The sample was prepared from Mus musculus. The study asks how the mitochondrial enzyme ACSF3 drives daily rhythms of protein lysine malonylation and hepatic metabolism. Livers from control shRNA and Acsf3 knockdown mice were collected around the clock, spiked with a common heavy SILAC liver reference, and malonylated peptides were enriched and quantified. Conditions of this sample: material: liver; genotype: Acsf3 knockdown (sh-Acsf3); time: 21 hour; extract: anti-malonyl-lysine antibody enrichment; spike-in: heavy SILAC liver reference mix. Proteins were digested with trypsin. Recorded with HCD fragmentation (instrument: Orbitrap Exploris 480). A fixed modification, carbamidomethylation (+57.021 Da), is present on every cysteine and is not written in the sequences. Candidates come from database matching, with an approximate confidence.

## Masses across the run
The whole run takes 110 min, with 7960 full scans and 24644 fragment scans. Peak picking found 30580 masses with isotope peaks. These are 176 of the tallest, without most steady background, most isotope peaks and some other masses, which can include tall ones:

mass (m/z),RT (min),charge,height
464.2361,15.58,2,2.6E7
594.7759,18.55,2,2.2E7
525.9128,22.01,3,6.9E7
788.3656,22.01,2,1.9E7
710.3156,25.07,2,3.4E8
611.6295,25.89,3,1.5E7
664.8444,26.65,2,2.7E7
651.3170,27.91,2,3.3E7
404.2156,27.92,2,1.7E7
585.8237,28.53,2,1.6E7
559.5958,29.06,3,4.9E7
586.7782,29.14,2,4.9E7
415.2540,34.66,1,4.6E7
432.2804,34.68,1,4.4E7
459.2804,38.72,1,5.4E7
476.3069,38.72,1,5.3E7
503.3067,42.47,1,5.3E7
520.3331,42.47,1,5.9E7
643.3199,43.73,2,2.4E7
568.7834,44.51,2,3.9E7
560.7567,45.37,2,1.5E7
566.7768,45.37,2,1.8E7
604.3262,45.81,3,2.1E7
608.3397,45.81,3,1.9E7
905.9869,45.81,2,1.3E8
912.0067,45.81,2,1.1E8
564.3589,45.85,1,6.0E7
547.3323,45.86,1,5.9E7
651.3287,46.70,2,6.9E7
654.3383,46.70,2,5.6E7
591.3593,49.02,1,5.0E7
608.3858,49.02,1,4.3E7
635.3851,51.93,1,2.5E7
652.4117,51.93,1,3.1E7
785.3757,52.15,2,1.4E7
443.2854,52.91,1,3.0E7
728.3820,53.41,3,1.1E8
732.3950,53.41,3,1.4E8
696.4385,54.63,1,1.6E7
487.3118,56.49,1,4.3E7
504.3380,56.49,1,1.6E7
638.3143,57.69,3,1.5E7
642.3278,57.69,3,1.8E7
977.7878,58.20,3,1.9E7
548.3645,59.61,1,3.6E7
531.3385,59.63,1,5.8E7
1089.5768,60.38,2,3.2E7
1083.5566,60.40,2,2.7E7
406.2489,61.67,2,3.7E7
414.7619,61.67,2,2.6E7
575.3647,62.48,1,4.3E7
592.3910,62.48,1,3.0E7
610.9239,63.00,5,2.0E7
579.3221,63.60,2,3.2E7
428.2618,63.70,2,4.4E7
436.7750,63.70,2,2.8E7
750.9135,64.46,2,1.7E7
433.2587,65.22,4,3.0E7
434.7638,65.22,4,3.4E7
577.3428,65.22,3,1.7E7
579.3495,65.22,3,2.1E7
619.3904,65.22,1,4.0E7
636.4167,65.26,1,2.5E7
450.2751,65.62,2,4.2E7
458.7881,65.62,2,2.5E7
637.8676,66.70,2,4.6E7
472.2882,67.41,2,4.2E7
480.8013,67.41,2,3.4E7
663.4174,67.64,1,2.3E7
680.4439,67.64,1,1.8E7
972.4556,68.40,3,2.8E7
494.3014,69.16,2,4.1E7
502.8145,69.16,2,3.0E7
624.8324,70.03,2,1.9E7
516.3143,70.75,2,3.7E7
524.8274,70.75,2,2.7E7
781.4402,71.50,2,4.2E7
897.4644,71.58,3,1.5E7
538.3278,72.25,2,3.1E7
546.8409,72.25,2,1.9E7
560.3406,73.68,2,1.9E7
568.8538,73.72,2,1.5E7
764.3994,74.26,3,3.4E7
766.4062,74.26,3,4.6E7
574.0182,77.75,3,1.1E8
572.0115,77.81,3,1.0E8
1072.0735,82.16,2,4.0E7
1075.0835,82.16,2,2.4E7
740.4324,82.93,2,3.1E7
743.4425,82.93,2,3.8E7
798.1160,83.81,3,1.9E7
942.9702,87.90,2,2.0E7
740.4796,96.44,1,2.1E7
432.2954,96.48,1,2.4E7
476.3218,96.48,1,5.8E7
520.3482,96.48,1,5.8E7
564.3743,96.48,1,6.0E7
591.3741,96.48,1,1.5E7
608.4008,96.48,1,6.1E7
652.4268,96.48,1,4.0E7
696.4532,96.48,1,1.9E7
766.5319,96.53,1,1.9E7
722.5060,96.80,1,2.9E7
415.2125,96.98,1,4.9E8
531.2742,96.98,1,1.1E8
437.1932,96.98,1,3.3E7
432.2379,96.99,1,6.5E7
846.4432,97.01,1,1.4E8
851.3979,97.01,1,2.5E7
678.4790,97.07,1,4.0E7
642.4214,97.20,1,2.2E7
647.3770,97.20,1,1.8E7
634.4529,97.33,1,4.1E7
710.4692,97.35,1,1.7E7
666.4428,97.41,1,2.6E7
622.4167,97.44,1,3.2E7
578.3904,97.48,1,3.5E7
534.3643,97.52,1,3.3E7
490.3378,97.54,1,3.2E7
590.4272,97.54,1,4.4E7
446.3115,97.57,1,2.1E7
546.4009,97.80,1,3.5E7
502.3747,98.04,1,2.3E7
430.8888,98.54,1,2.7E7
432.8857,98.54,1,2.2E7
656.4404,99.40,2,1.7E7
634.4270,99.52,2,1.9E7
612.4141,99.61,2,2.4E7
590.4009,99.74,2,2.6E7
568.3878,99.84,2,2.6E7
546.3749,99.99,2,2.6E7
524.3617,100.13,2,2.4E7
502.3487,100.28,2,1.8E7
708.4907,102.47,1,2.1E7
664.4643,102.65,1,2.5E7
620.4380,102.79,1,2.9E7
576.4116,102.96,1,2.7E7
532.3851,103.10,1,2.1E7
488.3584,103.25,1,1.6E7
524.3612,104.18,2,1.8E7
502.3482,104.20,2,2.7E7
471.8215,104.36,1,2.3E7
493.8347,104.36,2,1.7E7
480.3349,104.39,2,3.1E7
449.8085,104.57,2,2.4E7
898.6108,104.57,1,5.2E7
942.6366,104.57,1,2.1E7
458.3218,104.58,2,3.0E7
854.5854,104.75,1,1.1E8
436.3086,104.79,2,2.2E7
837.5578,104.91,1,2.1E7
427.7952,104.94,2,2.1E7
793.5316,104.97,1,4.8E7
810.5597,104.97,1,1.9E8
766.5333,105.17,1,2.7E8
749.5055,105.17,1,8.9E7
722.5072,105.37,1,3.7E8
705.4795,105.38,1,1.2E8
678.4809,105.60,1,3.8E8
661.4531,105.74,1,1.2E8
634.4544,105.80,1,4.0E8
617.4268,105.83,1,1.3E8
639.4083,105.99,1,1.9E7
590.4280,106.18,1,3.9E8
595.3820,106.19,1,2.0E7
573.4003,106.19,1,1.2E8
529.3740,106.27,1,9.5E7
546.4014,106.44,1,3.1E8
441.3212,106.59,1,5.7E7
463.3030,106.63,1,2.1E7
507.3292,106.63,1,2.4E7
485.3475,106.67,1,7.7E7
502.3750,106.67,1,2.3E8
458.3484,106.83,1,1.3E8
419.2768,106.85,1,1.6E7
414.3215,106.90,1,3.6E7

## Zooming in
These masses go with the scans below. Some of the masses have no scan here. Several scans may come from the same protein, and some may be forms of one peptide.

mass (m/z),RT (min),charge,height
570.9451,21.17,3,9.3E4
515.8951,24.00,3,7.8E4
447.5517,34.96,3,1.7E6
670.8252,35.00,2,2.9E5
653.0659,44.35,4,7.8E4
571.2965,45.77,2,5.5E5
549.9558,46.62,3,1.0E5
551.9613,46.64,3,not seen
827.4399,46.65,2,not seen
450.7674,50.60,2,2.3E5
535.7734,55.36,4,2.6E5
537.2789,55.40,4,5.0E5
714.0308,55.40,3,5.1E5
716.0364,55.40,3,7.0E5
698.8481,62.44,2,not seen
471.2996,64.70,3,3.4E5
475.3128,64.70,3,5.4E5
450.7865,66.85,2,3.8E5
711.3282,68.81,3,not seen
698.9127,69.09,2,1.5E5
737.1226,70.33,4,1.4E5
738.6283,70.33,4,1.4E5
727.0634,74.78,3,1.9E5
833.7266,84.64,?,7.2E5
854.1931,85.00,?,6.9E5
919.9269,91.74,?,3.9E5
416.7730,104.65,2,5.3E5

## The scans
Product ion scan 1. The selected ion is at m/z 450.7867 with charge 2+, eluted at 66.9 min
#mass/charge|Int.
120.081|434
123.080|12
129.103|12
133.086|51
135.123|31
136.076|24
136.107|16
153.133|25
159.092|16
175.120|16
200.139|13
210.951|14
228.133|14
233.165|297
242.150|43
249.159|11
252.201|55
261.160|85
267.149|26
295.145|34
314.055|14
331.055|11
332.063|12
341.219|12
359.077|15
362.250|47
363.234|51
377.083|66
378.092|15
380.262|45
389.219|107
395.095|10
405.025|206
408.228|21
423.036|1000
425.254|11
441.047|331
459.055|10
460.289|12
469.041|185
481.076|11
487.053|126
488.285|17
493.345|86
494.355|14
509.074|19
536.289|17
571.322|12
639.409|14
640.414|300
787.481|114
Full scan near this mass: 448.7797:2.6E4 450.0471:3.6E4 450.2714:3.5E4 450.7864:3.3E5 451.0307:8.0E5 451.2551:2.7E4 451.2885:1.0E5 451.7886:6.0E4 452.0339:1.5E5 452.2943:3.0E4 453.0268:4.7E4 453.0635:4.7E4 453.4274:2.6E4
Rank 1: LFFLQVK[Label:13C(6)]
Assignment confidence: 0.99
Peak labels: imm. F (120.081), y1-H2O (135.123), y1-NH3 (136.107), y1 (153.133), a2 (233.165), y2 (252.201), b2 (261.160), internal LQV (341.219), y3-H2O (362.250), y3-NH3 (363.234), y3 (380.262), internal FLQ (389.219), b3 (408.228), internal FLQV (488.285), y4 (493.345), internal FFLQ (536.289), y5 (640.414), y6 (787.481)

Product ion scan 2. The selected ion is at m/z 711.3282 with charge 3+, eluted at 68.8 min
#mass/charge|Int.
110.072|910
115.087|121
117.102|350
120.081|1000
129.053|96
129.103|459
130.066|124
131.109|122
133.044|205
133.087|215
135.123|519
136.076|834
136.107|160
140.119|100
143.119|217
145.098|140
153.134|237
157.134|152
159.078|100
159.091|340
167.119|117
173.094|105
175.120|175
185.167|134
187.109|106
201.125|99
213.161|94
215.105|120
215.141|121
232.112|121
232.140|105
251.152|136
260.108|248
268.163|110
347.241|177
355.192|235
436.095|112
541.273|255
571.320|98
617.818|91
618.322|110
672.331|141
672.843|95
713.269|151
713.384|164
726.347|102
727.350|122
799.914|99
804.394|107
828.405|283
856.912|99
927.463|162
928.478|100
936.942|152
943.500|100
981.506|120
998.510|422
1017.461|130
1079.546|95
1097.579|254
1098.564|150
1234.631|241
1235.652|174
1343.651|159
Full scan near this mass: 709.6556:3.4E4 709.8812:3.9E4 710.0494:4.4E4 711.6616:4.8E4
Rank 1: VCCDYSLHVAVTWWSDK[Label:13C(6)]
Assignment confidence: 0.99
Peak labels: imm. H (110.072), imm. C(cam) (133.044), y1-H2O (135.123), imm. Y (136.076), y1-NH3 (136.107), y1 (153.134), imm. W (159.091), internal SL (201.125), a2 (232.112), internal LH (251.152), b2 (260.108), y2 (268.163), y3 (355.192), internal CCD (436.095), y4 (541.273), y10++ (617.818), y10++ 13C (618.322), y5 (727.350), y6 (828.405), y14++ (856.912), y7 (927.463), y15++ (936.942), y8 (998.510), y9-H2O (1079.546), y9 (1097.579), y10 (1234.631)

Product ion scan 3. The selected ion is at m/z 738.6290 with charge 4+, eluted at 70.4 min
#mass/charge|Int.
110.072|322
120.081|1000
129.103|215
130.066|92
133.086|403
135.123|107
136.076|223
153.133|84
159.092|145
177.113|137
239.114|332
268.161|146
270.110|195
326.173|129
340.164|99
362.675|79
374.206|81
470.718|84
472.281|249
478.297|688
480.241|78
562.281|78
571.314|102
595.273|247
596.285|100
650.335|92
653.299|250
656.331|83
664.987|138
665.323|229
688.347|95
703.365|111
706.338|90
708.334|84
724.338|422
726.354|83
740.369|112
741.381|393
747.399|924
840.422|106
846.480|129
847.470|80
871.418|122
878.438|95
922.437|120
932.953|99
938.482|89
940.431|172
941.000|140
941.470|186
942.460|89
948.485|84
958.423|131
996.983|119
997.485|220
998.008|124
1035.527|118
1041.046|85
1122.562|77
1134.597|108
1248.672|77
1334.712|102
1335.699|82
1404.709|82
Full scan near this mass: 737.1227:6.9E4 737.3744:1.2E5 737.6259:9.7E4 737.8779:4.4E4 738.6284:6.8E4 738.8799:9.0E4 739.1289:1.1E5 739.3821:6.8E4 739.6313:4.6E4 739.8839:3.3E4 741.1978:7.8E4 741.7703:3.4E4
Rank 1: THTQGQAFSLSVFHHWQIVPGDPLDK[Label:13C(6)]
Assignment confidence: 0.99
Peak labels: imm. H (110.072), imm. F (120.081), y1-H2O (135.123), y1 (153.133), imm. W (159.092), b2 (239.114), y2 (268.161), internal PGD (270.110), internal DPL (326.173), b3 (340.164), b7++ (362.675), y7++ (374.206), b9-H2O++ (470.718), y4 (478.297), internal PGDPLD (595.273), y6 (650.335), b6 (653.299), b17+++ (664.987), b17+++ 13C (665.323), b7-H2O (706.338), b7 (724.338), y7 (747.399), y8 (846.480), b8 (871.418), b16++ (932.953), b9-H2O (940.431), y16++ (941.000), b9 (958.423), b17++ (996.983), b17++ 13C (997.485), y18++ (1041.046), b13 (1404.709)

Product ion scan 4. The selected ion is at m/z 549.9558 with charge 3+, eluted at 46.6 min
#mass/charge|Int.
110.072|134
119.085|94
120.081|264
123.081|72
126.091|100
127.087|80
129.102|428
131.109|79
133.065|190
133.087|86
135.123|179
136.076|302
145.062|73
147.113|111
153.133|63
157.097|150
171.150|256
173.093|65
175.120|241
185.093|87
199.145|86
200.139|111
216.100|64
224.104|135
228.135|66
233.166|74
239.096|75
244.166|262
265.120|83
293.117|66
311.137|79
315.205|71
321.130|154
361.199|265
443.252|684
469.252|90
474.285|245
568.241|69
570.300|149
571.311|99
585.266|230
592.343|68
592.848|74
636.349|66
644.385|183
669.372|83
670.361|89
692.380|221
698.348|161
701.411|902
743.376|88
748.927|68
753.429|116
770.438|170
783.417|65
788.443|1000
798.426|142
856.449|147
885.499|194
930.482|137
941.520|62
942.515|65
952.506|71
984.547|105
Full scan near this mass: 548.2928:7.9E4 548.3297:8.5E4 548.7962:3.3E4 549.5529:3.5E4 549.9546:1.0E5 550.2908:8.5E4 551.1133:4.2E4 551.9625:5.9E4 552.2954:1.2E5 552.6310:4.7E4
Rank 1: VVYEAGVFNVTAGHGK
Assignment confidence: 0.90
Peak labels: imm. H (110.072), imm. F (120.081), y1-H2O (129.102), imm. Y (136.076), y1 (147.113), a2 (171.150), b2 (199.145), y5 (469.252), y6 (570.300), y7 (669.372), y8 (783.417), y9 (930.482)

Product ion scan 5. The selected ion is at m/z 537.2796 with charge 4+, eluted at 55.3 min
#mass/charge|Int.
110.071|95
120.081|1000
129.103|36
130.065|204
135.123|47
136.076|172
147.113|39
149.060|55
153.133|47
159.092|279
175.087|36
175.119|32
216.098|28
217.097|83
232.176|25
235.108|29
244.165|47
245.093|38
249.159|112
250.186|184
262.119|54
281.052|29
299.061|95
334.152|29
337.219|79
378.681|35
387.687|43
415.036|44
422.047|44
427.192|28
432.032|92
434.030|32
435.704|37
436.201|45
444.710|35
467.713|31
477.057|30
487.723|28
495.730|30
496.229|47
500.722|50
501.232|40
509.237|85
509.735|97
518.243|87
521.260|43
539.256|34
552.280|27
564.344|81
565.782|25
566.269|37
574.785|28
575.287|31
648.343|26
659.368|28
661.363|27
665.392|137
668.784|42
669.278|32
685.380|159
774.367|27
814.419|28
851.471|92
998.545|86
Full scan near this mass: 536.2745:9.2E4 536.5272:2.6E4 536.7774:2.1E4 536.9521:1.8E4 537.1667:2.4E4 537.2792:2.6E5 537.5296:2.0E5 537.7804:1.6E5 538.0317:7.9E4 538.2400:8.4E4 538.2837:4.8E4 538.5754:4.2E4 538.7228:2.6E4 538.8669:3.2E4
Rank 1: FNGGGHINHTIFWTNLSPK[Label:13C(6)]
Assignment confidence: 0.99
Peak labels: imm. H (110.071), imm. F (120.081), y1-H2O (135.123), y1 (153.133), imm. W (159.092), internal TN (216.098), y2-H2O (232.176), b2-NH3 (245.093), y2 (250.186), b2 (262.119), internal FW (334.152), y3 (337.219), b9++ (467.713), b10-H2O++ (509.237), b10-NH3++ (509.735), b10++ (518.243), y5 (564.344), b11-H2O++ (565.782), b15+++ (566.269), b11++ (574.785), b11++ 13C (575.287), y6 (665.392), y7 (851.471), y8 (998.545)

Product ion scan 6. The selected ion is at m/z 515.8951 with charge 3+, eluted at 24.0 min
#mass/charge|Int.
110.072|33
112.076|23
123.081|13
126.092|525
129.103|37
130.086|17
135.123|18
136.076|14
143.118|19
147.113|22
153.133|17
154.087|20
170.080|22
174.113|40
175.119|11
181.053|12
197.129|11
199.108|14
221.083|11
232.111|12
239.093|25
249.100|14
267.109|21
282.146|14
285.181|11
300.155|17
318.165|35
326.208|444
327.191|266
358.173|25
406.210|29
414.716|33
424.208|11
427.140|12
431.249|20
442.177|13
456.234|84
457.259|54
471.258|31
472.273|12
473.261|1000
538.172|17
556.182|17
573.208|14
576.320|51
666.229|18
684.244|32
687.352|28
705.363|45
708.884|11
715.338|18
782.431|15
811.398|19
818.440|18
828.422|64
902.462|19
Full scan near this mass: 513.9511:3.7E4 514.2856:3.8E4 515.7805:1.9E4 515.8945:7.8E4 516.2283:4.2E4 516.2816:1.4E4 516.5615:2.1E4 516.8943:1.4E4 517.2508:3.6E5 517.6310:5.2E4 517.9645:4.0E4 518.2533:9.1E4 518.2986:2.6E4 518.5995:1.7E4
Rank 1: EHCEQLEK[Malonyl]CVK
Assignment confidence: 0.90
Peak labels: imm. H (110.072), y1-H2O (129.103), y1-NH3 (130.086), y1 (147.113), b2-H2O (249.100), b2 (267.109), y3 (406.210), b3 (427.140), b4-H2O (538.172), b4 (556.182), b5-H2O (666.229), b5 (684.244)

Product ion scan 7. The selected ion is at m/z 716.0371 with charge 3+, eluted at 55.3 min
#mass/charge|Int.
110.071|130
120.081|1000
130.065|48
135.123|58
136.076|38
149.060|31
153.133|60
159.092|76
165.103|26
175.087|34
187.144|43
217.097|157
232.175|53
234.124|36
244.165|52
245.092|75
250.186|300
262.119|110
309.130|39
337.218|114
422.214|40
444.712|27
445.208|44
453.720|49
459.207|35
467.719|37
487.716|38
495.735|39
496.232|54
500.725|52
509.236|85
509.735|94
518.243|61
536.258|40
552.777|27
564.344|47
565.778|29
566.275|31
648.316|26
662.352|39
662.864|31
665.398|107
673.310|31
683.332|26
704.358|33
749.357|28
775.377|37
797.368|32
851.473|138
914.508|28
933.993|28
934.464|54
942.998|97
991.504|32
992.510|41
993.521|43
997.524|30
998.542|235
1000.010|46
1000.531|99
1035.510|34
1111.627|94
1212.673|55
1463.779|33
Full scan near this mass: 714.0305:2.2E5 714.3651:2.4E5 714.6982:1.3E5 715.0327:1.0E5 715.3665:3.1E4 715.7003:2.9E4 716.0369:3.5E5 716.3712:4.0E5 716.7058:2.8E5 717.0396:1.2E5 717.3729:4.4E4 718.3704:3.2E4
The same neutral mass as scan 5, at another charge and at about the same time. Recurring here: that scan's b10++, y1, y2, y3, y5, y6, y7 and y8.
Rank 1: FNGGGHINHTIFWTNLSPK[Label:13C(6)]
Assignment confidence: 0.99
Peak labels: imm. H (110.071), imm. F (120.081), y1-H2O (135.123), y1 (153.133), imm. W (159.092), y2-H2O (232.175), a2 (234.124), b2-NH3 (245.092), y2 (250.186), b2 (262.119), internal GGGH (309.130), y3 (337.218), internal GHIN (422.214), b9-NH3++ (459.207), b9++ (467.719), b10-H2O++ (509.236), b10-NH3++ (509.735), b10++ (518.243), y5 (564.344), b11-H2O++ (565.778), b11-NH3++ (566.275), b12++ (648.316), y6 (665.398), b7 (683.332), b8 (797.368), y7 (851.473), y17-H2O++ (933.993), y17++ (942.998), y18-NH3++ (991.504), y8 (998.542), y18++ (1000.010), y9 (1111.627), y10 (1212.673), y12 (1463.779)

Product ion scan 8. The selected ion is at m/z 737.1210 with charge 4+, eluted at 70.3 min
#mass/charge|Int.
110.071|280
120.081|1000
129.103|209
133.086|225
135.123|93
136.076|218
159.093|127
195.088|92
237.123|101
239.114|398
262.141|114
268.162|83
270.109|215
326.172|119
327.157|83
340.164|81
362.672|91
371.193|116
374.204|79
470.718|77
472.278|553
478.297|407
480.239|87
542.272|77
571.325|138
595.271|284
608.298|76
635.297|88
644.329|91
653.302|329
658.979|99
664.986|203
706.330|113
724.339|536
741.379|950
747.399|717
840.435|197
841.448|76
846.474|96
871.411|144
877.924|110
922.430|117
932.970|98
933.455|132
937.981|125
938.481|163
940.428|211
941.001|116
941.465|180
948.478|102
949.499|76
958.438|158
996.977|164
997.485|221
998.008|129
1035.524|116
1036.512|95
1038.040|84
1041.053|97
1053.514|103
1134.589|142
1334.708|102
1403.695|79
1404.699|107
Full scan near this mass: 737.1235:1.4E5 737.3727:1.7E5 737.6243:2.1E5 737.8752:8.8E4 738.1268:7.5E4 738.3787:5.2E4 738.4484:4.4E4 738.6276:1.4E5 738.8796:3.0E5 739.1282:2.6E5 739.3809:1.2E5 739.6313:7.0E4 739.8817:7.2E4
Against scan 3, this peptide measures about 6.03 Da lighter. Recurring here: that scan's b6, b7, b7++, b8, b9, b13, b17++ and b17+++. Shifted by that mass, divided by the ion's charge: that scan's y7 to 741.379, y7++ to 371.193, y16++ to 937.981, y18++ to 1038.040.
Rank 1: THTQGQAFSLSVFHHWQIVPGDPLDK
Assignment confidence: 0.99
Peak labels: imm. H (110.071), imm. F (120.081), y1-H2O (129.103), imm. W (159.093), b2 (239.114), y2 (262.141), internal PGD (270.109), internal DPL (326.172), b6++ (327.157), b3 (340.164), b7++ (362.672), y7++ (371.193), b9-H2O++ (470.718), y4 (472.278), internal PGDPLD (595.271), b6-H2O (635.297), y6 (644.329), b6 (653.302), b17+++ (664.986), b7-H2O (706.330), b7 (724.339), y7 (741.379), b8 (871.411), y16++ (937.981), y16++ 13C (938.481), b9-H2O (940.428), b9 (958.438), b17++ (996.977), b17++ 13C (997.485), y18++ (1038.040), b18++ (1053.514), b13 (1404.699)

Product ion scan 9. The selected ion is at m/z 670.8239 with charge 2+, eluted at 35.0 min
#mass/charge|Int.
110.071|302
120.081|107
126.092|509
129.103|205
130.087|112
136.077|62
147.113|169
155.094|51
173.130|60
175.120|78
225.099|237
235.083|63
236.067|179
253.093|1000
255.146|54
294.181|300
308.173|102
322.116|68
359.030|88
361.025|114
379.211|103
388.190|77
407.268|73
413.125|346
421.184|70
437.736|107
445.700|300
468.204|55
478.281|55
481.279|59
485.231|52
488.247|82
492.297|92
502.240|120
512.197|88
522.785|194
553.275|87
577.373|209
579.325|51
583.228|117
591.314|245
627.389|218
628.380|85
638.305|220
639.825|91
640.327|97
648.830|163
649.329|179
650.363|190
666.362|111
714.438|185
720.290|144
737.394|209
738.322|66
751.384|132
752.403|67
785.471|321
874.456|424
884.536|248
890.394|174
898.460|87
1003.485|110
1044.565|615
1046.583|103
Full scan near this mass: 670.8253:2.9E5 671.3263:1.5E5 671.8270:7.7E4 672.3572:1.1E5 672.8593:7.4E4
Rank 1: DHCVAHK[Malonyl]LFK
Assignment confidence: 0.99
Peak labels: imm. H (110.071), imm. F (120.081), y1-H2O (129.103), y1-NH3 (130.087), y1 (147.113), a2 (225.099), b2-H2O (235.083), b2 (253.093), y2 (294.181), internal VAH (308.173), y3 (407.268), b3 (413.125), internal HCVA (468.204), b4 (512.197), b5 (583.228), b6 (720.290)

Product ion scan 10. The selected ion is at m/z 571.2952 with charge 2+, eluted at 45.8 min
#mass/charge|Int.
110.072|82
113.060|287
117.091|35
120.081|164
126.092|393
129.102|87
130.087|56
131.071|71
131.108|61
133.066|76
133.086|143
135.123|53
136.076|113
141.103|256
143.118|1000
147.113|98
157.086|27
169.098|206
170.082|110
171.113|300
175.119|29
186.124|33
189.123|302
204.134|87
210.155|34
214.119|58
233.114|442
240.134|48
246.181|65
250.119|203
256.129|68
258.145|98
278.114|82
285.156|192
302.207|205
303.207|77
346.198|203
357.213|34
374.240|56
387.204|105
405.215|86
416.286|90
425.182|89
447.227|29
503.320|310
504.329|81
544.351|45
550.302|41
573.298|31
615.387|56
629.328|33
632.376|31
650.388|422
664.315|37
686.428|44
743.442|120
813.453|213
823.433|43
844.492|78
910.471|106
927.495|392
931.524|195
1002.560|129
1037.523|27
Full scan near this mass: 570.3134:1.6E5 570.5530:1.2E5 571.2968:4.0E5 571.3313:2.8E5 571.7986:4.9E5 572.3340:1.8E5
Rank 1: AVNYFSK[Malonyl]VK
Assignment confidence: 0.90
Peak labels: imm. F (120.081), y1-H2O (129.102), y1-NH3 (130.087), imm. Y (136.076), a2 (143.118), y1 (147.113), b2 (171.113), y2 (246.181), b3 (285.156), internal NYF (425.182), b6-H2O (664.315)

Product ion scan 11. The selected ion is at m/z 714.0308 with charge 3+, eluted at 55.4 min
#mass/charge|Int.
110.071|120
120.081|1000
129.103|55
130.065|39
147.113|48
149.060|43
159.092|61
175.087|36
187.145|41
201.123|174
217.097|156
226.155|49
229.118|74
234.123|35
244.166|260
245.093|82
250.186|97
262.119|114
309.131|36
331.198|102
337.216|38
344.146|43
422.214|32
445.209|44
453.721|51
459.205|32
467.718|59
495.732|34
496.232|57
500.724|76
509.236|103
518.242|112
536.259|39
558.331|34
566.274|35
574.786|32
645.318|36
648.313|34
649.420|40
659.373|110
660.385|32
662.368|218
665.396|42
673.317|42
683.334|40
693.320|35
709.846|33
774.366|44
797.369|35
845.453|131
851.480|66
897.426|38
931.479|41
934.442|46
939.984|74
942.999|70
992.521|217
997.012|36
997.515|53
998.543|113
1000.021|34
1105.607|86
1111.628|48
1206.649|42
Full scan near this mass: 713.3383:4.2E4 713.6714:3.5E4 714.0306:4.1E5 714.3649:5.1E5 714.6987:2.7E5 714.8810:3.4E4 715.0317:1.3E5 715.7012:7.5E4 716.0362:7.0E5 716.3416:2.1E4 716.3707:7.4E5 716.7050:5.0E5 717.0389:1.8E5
Relative to scan 5, this peptide measures about 6.02 Da lighter. Recurring here: scan 5's b2, b9++, b10++ and b11++. Moved by the same mass: that scan's y1 to 147.113, y2 to 244.166, y3 to 331.198, y5 to 558.331, y6 to 659.373.
Rank 1: FNGGGHINHTIFWTNLSPK
Assignment confidence: 0.99
Peak labels: imm. H (110.071), imm. F (120.081), y1-H2O (129.103), y1 (147.113), imm. W (159.092), internal LS (201.123), y2-H2O (226.155), a2 (234.123), y2 (244.166), b2-NH3 (245.093), b2 (262.119), internal GGGH (309.131), y3 (331.198), internal GHIN (422.214), b9-NH3++ (459.205), b9++ (467.718), b10-H2O++ (509.236), b10++ (518.242), y5 (558.331), b11-NH3++ (566.274), b11++ (574.786), b12++ (648.313), y6 (659.373), b8 (797.369), y7 (845.453), y17-NH3++ (931.479), y17++ (939.984), y8 (992.521), y18++ (997.012), y18++ 13C (997.515), y9 (1105.607), y10 (1206.649)

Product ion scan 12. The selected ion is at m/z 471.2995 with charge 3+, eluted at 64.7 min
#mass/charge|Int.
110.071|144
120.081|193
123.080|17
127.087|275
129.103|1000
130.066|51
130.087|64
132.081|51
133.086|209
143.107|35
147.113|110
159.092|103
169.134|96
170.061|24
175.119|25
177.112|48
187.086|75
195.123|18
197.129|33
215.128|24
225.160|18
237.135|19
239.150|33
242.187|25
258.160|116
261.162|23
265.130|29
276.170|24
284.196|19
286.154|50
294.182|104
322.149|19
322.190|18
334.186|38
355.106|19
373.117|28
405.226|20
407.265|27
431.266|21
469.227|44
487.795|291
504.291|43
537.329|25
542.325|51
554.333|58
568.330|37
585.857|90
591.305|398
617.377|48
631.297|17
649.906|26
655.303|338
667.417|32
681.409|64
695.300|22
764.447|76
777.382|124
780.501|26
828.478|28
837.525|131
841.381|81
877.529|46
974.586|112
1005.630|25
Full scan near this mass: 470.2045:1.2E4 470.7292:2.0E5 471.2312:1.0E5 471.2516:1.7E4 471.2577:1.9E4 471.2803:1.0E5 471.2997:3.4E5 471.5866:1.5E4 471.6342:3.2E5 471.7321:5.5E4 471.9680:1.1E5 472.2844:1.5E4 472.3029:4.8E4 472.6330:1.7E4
Rank 1: LKPVHGLIFLFK
Assignment confidence: 0.99
Peak labels: imm. H (110.071), imm. F (120.081), y1-H2O (129.103), y1-NH3 (130.087), y1 (147.113), b2-NH3 (225.160), b2 (242.187), y2-H2O (276.170), internal GLI (284.196), y2 (294.182), internal PVH (334.186), y3 (407.265), internal GLIF (431.266), y8++ (487.795), internal PVHGL (504.291), y9++ (537.329), y4 (554.333), y10++ (585.857), internal PVHGLI (617.377), y11++ (649.906), y5 (667.417), y6 (780.501), y7 (837.525), y8 (974.586), b9 (1005.630)

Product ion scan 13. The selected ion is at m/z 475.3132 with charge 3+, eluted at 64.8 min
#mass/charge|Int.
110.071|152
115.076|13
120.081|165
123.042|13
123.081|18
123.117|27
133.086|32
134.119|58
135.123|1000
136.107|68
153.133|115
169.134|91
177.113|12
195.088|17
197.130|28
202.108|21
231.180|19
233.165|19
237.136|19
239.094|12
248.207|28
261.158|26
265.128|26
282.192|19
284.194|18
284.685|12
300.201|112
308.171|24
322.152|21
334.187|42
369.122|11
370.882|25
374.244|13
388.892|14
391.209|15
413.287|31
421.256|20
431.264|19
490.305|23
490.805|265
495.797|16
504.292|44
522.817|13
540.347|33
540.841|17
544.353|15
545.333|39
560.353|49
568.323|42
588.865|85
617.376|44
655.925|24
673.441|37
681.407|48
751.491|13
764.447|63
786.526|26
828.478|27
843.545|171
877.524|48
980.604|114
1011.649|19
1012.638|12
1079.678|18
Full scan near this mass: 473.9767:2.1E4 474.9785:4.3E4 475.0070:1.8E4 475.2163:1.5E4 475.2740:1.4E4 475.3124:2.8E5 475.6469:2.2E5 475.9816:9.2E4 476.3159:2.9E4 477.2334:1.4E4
Rank 1: LK[Label:13C(6)]PVHGLIFLFK[Label:13C(6)]
Assignment confidence: 0.99
Peak labels: imm. H (110.071), imm. F (120.081), y1-H2O (135.123), y1-NH3 (136.107), y1 (153.133), internal PV-CO (169.134), internal HG (195.088), internal PV (197.130), b2-NH3 (231.180), internal IF-CO (233.165), internal VH (237.136), b2 (248.207), internal IF (261.158), b5-H2O++ (282.192), y2 (300.201), internal HGL (308.171), internal PVH (334.187), internal LIF (374.244), internal PVHG (391.209), y3 (413.287), internal HGLI (421.256), internal GLIF (431.264), y8++ (490.805), internal PVHGL (504.292), y9++ (540.347), y4 (560.353), y10++ (588.865), internal PVHGLI (617.376), y11++ (655.925), y5 (673.441), b7 (751.491), y6 (786.526), y7 (843.545), y8 (980.604), b9 (1011.649), y9 (1079.678)

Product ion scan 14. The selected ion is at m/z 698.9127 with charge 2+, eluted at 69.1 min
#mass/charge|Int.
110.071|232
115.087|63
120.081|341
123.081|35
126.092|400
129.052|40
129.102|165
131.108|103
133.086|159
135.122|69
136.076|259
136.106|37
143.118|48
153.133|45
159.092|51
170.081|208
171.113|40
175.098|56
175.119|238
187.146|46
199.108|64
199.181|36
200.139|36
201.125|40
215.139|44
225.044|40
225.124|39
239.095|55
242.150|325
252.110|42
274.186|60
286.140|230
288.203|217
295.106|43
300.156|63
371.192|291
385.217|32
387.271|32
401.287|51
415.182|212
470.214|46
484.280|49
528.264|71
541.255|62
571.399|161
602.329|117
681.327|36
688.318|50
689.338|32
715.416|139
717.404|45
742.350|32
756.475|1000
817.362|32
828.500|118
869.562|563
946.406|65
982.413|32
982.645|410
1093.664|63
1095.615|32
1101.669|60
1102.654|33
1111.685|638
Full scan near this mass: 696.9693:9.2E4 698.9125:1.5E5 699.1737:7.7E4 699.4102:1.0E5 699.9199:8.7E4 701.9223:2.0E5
Rank 1: AK[Malonyl]ELLGQGLLLR
Assignment confidence: 0.99
Peak labels: internal LG-CO (143.118), internal LG (171.113), y1 (175.119), b2 (286.140), y2 (288.203), y3 (401.287), b3 (415.182), b4 (528.264), y5 (571.399), y7 (756.475), y8 (869.562), y9 (982.645), y10 (1111.685)

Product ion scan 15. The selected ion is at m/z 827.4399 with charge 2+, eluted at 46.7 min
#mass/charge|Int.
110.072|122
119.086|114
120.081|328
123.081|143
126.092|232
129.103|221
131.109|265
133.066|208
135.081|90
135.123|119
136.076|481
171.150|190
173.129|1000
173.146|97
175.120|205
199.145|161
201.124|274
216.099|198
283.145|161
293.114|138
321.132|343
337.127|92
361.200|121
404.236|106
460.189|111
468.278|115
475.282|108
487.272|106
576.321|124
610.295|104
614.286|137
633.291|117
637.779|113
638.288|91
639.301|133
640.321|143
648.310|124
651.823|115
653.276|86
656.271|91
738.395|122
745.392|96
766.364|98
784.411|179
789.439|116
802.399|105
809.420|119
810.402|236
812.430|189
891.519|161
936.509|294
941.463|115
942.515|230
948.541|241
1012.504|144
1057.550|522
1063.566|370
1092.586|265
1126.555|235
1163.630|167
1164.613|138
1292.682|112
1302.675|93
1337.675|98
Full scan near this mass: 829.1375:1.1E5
Relative to scan 4, the neutral mass is about 6.02 Da heavier. Recurring here: scan 4's b2. Moved by the same mass: that scan's y6 to 576.321, y8 to 789.439, y9 to 936.509.
Rank 1: VVYEAGVFNVTAGHGK[Label:13C(6)]
Assignment confidence: 0.95
Peak labels: imm. H (110.072), imm. F (120.081), y1-H2O (135.123), imm. Y (136.076), a2 (171.150), b2 (199.145), y4 (404.236), y6 (576.321), y8 (789.439), y9 (936.509), y11 (1092.586), y12 (1163.630), y13 (1292.682)

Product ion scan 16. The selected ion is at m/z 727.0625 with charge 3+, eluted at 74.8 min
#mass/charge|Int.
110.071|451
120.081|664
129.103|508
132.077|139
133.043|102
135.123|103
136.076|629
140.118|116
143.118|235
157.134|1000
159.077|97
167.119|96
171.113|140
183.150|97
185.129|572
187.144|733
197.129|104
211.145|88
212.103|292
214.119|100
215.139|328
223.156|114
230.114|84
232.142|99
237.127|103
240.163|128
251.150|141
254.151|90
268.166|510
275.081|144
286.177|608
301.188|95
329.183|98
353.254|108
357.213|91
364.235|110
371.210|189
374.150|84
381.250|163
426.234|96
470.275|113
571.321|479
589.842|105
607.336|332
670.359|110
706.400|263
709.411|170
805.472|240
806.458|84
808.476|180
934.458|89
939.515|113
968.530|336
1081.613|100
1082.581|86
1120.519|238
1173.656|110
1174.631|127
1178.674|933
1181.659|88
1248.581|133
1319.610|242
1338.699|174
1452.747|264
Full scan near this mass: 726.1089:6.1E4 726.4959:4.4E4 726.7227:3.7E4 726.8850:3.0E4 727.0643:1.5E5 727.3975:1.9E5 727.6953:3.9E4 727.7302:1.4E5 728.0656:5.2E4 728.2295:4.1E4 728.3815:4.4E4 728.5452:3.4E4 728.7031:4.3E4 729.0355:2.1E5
Rank 1: AITIASAVNCPLYVVHVMSK[Label:13C(6)]
Assignment confidence: 0.99
Peak labels: imm. H (110.071), imm. C(cam) (133.043), y1-H2O (135.123), imm. Y (136.076), internal AV-CO (143.118), a2 (157.134), internal AS (159.077), b2-H2O (167.119), internal AV (171.113), internal PL-CO (183.150), b2 (185.129), internal IT-CO (187.144), internal IT-H2O (197.129), internal PL (211.145), internal ASA-H2O (212.103), internal VN (214.119), internal IT (215.139), internal ASA (230.114), y2 (240.163), b3-H2O (268.166), internal NC (275.081), b3 (286.177), internal ASAV (329.183), y3 (371.210), internal VNC (374.150), b4-H2O (381.250), y4 (470.275), y10++ (589.842), y5 (607.336), y6 (706.400), y7 (805.472), y8 (968.530), y9 (1081.613), y10 (1178.674), y11 (1338.699), y12 (1452.747)

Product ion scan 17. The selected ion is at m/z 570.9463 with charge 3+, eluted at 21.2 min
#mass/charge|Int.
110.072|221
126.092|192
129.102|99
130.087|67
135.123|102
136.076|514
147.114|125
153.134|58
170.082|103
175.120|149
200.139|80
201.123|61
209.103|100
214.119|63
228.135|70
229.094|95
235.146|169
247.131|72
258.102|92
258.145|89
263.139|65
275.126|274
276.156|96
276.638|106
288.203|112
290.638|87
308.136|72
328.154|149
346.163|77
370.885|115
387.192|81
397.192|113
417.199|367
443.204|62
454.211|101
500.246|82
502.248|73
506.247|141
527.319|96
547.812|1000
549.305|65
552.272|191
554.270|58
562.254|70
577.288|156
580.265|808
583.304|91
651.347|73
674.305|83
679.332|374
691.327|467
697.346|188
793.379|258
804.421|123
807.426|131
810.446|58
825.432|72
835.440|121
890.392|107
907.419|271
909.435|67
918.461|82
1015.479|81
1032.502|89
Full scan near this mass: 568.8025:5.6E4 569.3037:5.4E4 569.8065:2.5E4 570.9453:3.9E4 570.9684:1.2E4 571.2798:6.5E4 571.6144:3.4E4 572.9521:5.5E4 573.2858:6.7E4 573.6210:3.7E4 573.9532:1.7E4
Rank 1: HHAAYVNNLNATEEK
Assignment confidence: 0.99
Peak labels: imm. H (110.072), y1-H2O (129.102), y1-NH3 (130.087), imm. Y (136.076), y1 (147.114), internal NL-CO (200.139), b4++ (209.103), internal VN (214.119), internal NL (228.135), internal NN (229.094), internal YV-CO (235.146), a2 (247.131), y2-H2O (258.145), internal YV (263.139), b2 (275.126), y2 (276.156), b5++ (290.638), b3-H2O (328.154), b3 (346.163), y3-H2O (387.192), b7++ (397.192), b4 (417.199), internal HAAY (443.204), b8++ (454.211), b9-NH3++ (502.248), y4 (506.247), a5 (552.272), b5-H2O (562.254), y5 (577.288), b5 (580.265), y6-NH3 (674.305), b6 (679.332), y6 (691.327), b7 (793.379), y7 (804.421), b8-NH3 (890.392), b8 (907.419), y8 (918.461), y9-NH3 (1015.479), y9 (1032.502)

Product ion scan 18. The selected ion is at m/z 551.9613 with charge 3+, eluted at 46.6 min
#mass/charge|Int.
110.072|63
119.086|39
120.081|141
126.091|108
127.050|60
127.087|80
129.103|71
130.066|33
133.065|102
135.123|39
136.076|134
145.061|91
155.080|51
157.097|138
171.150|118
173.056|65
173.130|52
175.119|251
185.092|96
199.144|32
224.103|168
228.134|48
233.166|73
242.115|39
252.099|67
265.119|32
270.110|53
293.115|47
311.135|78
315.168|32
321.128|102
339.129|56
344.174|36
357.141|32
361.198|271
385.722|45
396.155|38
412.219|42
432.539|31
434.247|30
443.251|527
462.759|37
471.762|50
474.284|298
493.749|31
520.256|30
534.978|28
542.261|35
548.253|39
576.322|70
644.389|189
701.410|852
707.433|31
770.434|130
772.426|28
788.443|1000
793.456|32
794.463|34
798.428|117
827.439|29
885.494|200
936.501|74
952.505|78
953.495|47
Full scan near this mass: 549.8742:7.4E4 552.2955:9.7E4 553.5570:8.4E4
Rank 1: VVYEAGVFNVTAGHGK[Label:13C(6)]
Assignment confidence: 0.30
Peak labels: imm. H (110.072), imm. F (120.081), y1-H2O (135.123), imm. Y (136.076), a2 (171.150), b2 (199.144), y6 (576.322), precursor++ (827.439), y9 (936.501)

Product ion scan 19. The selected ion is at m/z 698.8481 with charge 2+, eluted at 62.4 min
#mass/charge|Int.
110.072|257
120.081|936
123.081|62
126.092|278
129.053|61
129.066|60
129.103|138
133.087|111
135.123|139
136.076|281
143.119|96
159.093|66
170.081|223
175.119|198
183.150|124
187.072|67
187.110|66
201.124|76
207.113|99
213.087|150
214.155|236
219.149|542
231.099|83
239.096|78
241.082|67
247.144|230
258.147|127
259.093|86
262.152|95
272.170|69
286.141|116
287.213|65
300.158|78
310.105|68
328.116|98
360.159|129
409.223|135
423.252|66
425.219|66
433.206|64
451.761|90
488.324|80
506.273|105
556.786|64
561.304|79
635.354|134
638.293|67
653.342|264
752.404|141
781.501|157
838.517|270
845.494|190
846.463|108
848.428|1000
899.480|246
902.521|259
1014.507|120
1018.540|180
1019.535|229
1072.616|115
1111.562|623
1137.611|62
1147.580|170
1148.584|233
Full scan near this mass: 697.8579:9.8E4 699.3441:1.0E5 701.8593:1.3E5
Rank 1: K[Malonyl]APDFVFYAPR
Assignment confidence: 0.99
Peak labels: imm. F (120.081), imm. Y (136.076), y1 (175.119), a1 (187.110), a2 (258.147), y2 (272.170), b2 (286.141), internal PDF (360.159), y4 (506.273), y5 (653.342), y6 (752.404), y7 (899.480), y8 (1014.507), y9 (1111.562)

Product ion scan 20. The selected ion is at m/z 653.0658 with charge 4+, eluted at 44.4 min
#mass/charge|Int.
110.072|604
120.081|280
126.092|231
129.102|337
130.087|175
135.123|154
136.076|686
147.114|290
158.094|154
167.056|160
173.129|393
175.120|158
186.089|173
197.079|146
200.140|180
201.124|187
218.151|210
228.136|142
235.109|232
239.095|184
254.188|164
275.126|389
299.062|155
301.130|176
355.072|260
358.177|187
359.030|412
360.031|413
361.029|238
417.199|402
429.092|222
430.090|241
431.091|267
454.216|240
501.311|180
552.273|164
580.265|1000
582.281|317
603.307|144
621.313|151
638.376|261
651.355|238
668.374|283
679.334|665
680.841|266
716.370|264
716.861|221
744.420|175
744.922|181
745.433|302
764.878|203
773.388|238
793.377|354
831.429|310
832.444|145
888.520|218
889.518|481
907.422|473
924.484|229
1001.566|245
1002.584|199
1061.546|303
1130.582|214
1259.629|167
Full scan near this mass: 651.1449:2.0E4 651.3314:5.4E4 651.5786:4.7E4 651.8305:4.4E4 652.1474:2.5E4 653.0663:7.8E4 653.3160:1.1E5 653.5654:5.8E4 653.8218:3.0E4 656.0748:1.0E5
Relative to scan 17, the neutral mass is about 898.42 Da heavier. Shared peaks include that scan's b2, b4, b5, b6, b7, b8, b8++ and y1.
Rank 1: HHAAYVNNLNATEEK[Malonyl]YHEALAK
Assignment confidence: 0.90
Peak labels: imm. H (110.072), y1-H2O (129.102), y1-NH3 (130.087), imm. Y (136.076), y1 (147.114), y2-H2O (200.140), y2-NH3 (201.124), y2 (218.151), b2 (275.126), b4 (417.199), b8++ (454.216), a5 (552.273), b5 (580.265), y6-NH3 (651.355), y6 (668.374), b6 (679.334), b7 (793.377), y7 (831.429), b8 (907.422)

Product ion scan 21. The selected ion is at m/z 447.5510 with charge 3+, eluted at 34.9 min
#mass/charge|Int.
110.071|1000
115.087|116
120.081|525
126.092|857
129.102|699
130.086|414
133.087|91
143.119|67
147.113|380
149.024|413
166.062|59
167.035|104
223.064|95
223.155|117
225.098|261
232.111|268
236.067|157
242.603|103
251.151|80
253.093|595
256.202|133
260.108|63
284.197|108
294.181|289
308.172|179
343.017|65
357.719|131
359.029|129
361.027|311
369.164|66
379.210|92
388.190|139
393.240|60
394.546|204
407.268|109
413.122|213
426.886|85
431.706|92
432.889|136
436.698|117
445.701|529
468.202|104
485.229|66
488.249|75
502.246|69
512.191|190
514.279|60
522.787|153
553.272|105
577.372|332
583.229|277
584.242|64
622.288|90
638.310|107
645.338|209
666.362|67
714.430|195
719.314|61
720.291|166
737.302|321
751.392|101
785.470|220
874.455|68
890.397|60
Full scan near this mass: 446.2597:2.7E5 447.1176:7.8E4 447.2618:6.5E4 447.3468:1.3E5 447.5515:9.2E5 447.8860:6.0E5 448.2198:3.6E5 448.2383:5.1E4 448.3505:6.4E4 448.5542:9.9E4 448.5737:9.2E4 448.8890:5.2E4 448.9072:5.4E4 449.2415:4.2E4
Same neutral mass as scan 9, in a different charge state and at about the same time. Shared peaks include scan 9's b2, b3, b4, b5, b6, y1, y2 and y3.
Rank 1: DHCVAHK[Malonyl]LFK
Assignment confidence: 0.99
Peak labels: imm. H (110.071), imm. F (120.081), y1-H2O (129.102), y1-NH3 (130.086), y1 (147.113), a2 (225.098), b2 (253.093), y2 (294.181), internal VAH (308.172), y3 (407.268), b3 (413.122), internal HCVA (468.202), b4 (512.191), b5 (583.229), b6 (720.291)

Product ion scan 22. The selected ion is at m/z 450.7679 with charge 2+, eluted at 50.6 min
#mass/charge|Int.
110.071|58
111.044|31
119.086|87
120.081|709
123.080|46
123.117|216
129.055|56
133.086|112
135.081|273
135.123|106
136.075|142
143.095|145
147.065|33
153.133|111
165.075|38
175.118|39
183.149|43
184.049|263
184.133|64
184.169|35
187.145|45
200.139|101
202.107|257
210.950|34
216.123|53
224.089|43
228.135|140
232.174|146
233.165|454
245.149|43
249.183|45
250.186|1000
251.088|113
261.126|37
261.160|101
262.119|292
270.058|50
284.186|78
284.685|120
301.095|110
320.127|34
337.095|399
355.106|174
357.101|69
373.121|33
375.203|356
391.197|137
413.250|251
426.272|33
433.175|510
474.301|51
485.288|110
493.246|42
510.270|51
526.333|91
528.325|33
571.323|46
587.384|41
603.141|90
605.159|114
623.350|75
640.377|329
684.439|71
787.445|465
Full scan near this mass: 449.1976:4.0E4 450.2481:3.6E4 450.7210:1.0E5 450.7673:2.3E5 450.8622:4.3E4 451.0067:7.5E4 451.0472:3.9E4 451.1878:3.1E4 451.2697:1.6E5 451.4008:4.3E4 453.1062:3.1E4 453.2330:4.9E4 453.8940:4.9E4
Rank 1: IFNLYPK[Label:13C(6)]
Assignment confidence: 0.99
Peak labels: imm. F (120.081), y1-H2O (135.123), imm. Y (136.075), y1 (153.133), internal NL-CO (200.139), internal NL (228.135), y2-H2O (232.174), a2 (233.165), y2 (250.186), internal YP (261.126), b2 (261.160), internal FN (262.119), b3 (375.203), internal NLY (391.197), y3 (413.250), y4 (526.333), y5-NH3 (623.350), y5 (640.377), y6 (787.445)

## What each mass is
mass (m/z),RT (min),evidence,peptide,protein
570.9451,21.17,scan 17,HHAAYVNNLNATEEK,Sod2
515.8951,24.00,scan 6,EHCEQLEK[Malonyl]CVK,Uqcrh
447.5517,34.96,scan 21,DHCVAHK[Malonyl]LFK,Uqcrh
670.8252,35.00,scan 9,DHCVAHK[Malonyl]LFK,Uqcrh
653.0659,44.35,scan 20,HHAAYVNNLNATEEK[Malonyl]YHEALAK,Sod2
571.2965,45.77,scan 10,AVNYFSK[Malonyl]VK,Cltc
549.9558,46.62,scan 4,VVYEAGVFNVTAGHGK,Dpys
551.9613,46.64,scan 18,VVYEAGVFNVTAGHGK[Label:13C(6)] (only a guess),"Dpys, if the peptide is right"
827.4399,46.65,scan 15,VVYEAGVFNVTAGHGK[Label:13C(6)],Dpys
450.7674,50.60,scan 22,IFNLYPK[Label:13C(6)],Dpys
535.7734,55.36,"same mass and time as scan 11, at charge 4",FNGGGHINHTIFWTNLSPK,Sod2
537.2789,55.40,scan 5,FNGGGHINHTIFWTNLSPK[Label:13C(6)],Sod2
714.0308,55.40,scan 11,FNGGGHINHTIFWTNLSPK,Sod2
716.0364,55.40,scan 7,FNGGGHINHTIFWTNLSPK[Label:13C(6)],Sod2
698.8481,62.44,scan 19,K[Malonyl]APDFVFYAPR,Msn (or a close relative)
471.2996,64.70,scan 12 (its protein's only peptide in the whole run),LKPVHGLIFLFK,Uchl5 (rests on one peptide)
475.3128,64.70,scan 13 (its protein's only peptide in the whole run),LK[Label:13C(6)]PVHGLIFLFK[Label:13C(6)],Uchl5 (rests on one peptide)
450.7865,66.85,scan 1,LFFLQVK[Label:13C(6)],Msn (or a close relative)
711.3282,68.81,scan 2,VCCDYSLHVAVTWWSDK[Label:13C(6)],Dpys
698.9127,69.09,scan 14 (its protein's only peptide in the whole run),AK[Malonyl]ELLGQGLLLR,Eif3c (rests on one peptide)
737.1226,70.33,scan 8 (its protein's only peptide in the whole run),THTQGQAFSLSVFHHWQIVPGDPLDK,Eftud2 (rests on one peptide)
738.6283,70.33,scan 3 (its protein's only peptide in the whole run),THTQGQAFSLSVFHHWQIVPGDPLDK[Label:13C(6)],Eftud2 (rests on one peptide)
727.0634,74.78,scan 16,AITIASAVNCPLYVVHVMSK[Label:13C(6)],Dpys
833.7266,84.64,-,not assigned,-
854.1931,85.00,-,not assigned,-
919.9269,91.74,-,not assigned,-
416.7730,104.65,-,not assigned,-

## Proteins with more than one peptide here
- Scans 1 and 19: 2 peptides of Moesin (Msn, P26041). These scans cover residues 101-107 and 263-273 of its 577 residues. Each could also come from a close relative.
- Scans 2, 4, 15, 16 and 22: 4 peptides of Dihydropyrimidinase (Dpys, Q9EQF5). These scans cover residues 125-141, 233-252, 385-391 and 446-461 of its 519 residues. Scan 18 may belong here too.
- Scans 5, 7, 11, 17 and 20: 3 peptides of Superoxide dismutase [Mn], mitochondrial (Sod2, P09671). These scans cover residues 54-75 and 90-108 of its 222 residues.
- Scans 6, 9 and 21: 2 peptides of Cytochrome b-c1 complex subunit 6, mitochondrial (Uqcrh, P99028). These scans cover residues 33-43 and 77-86 of its 89 residues.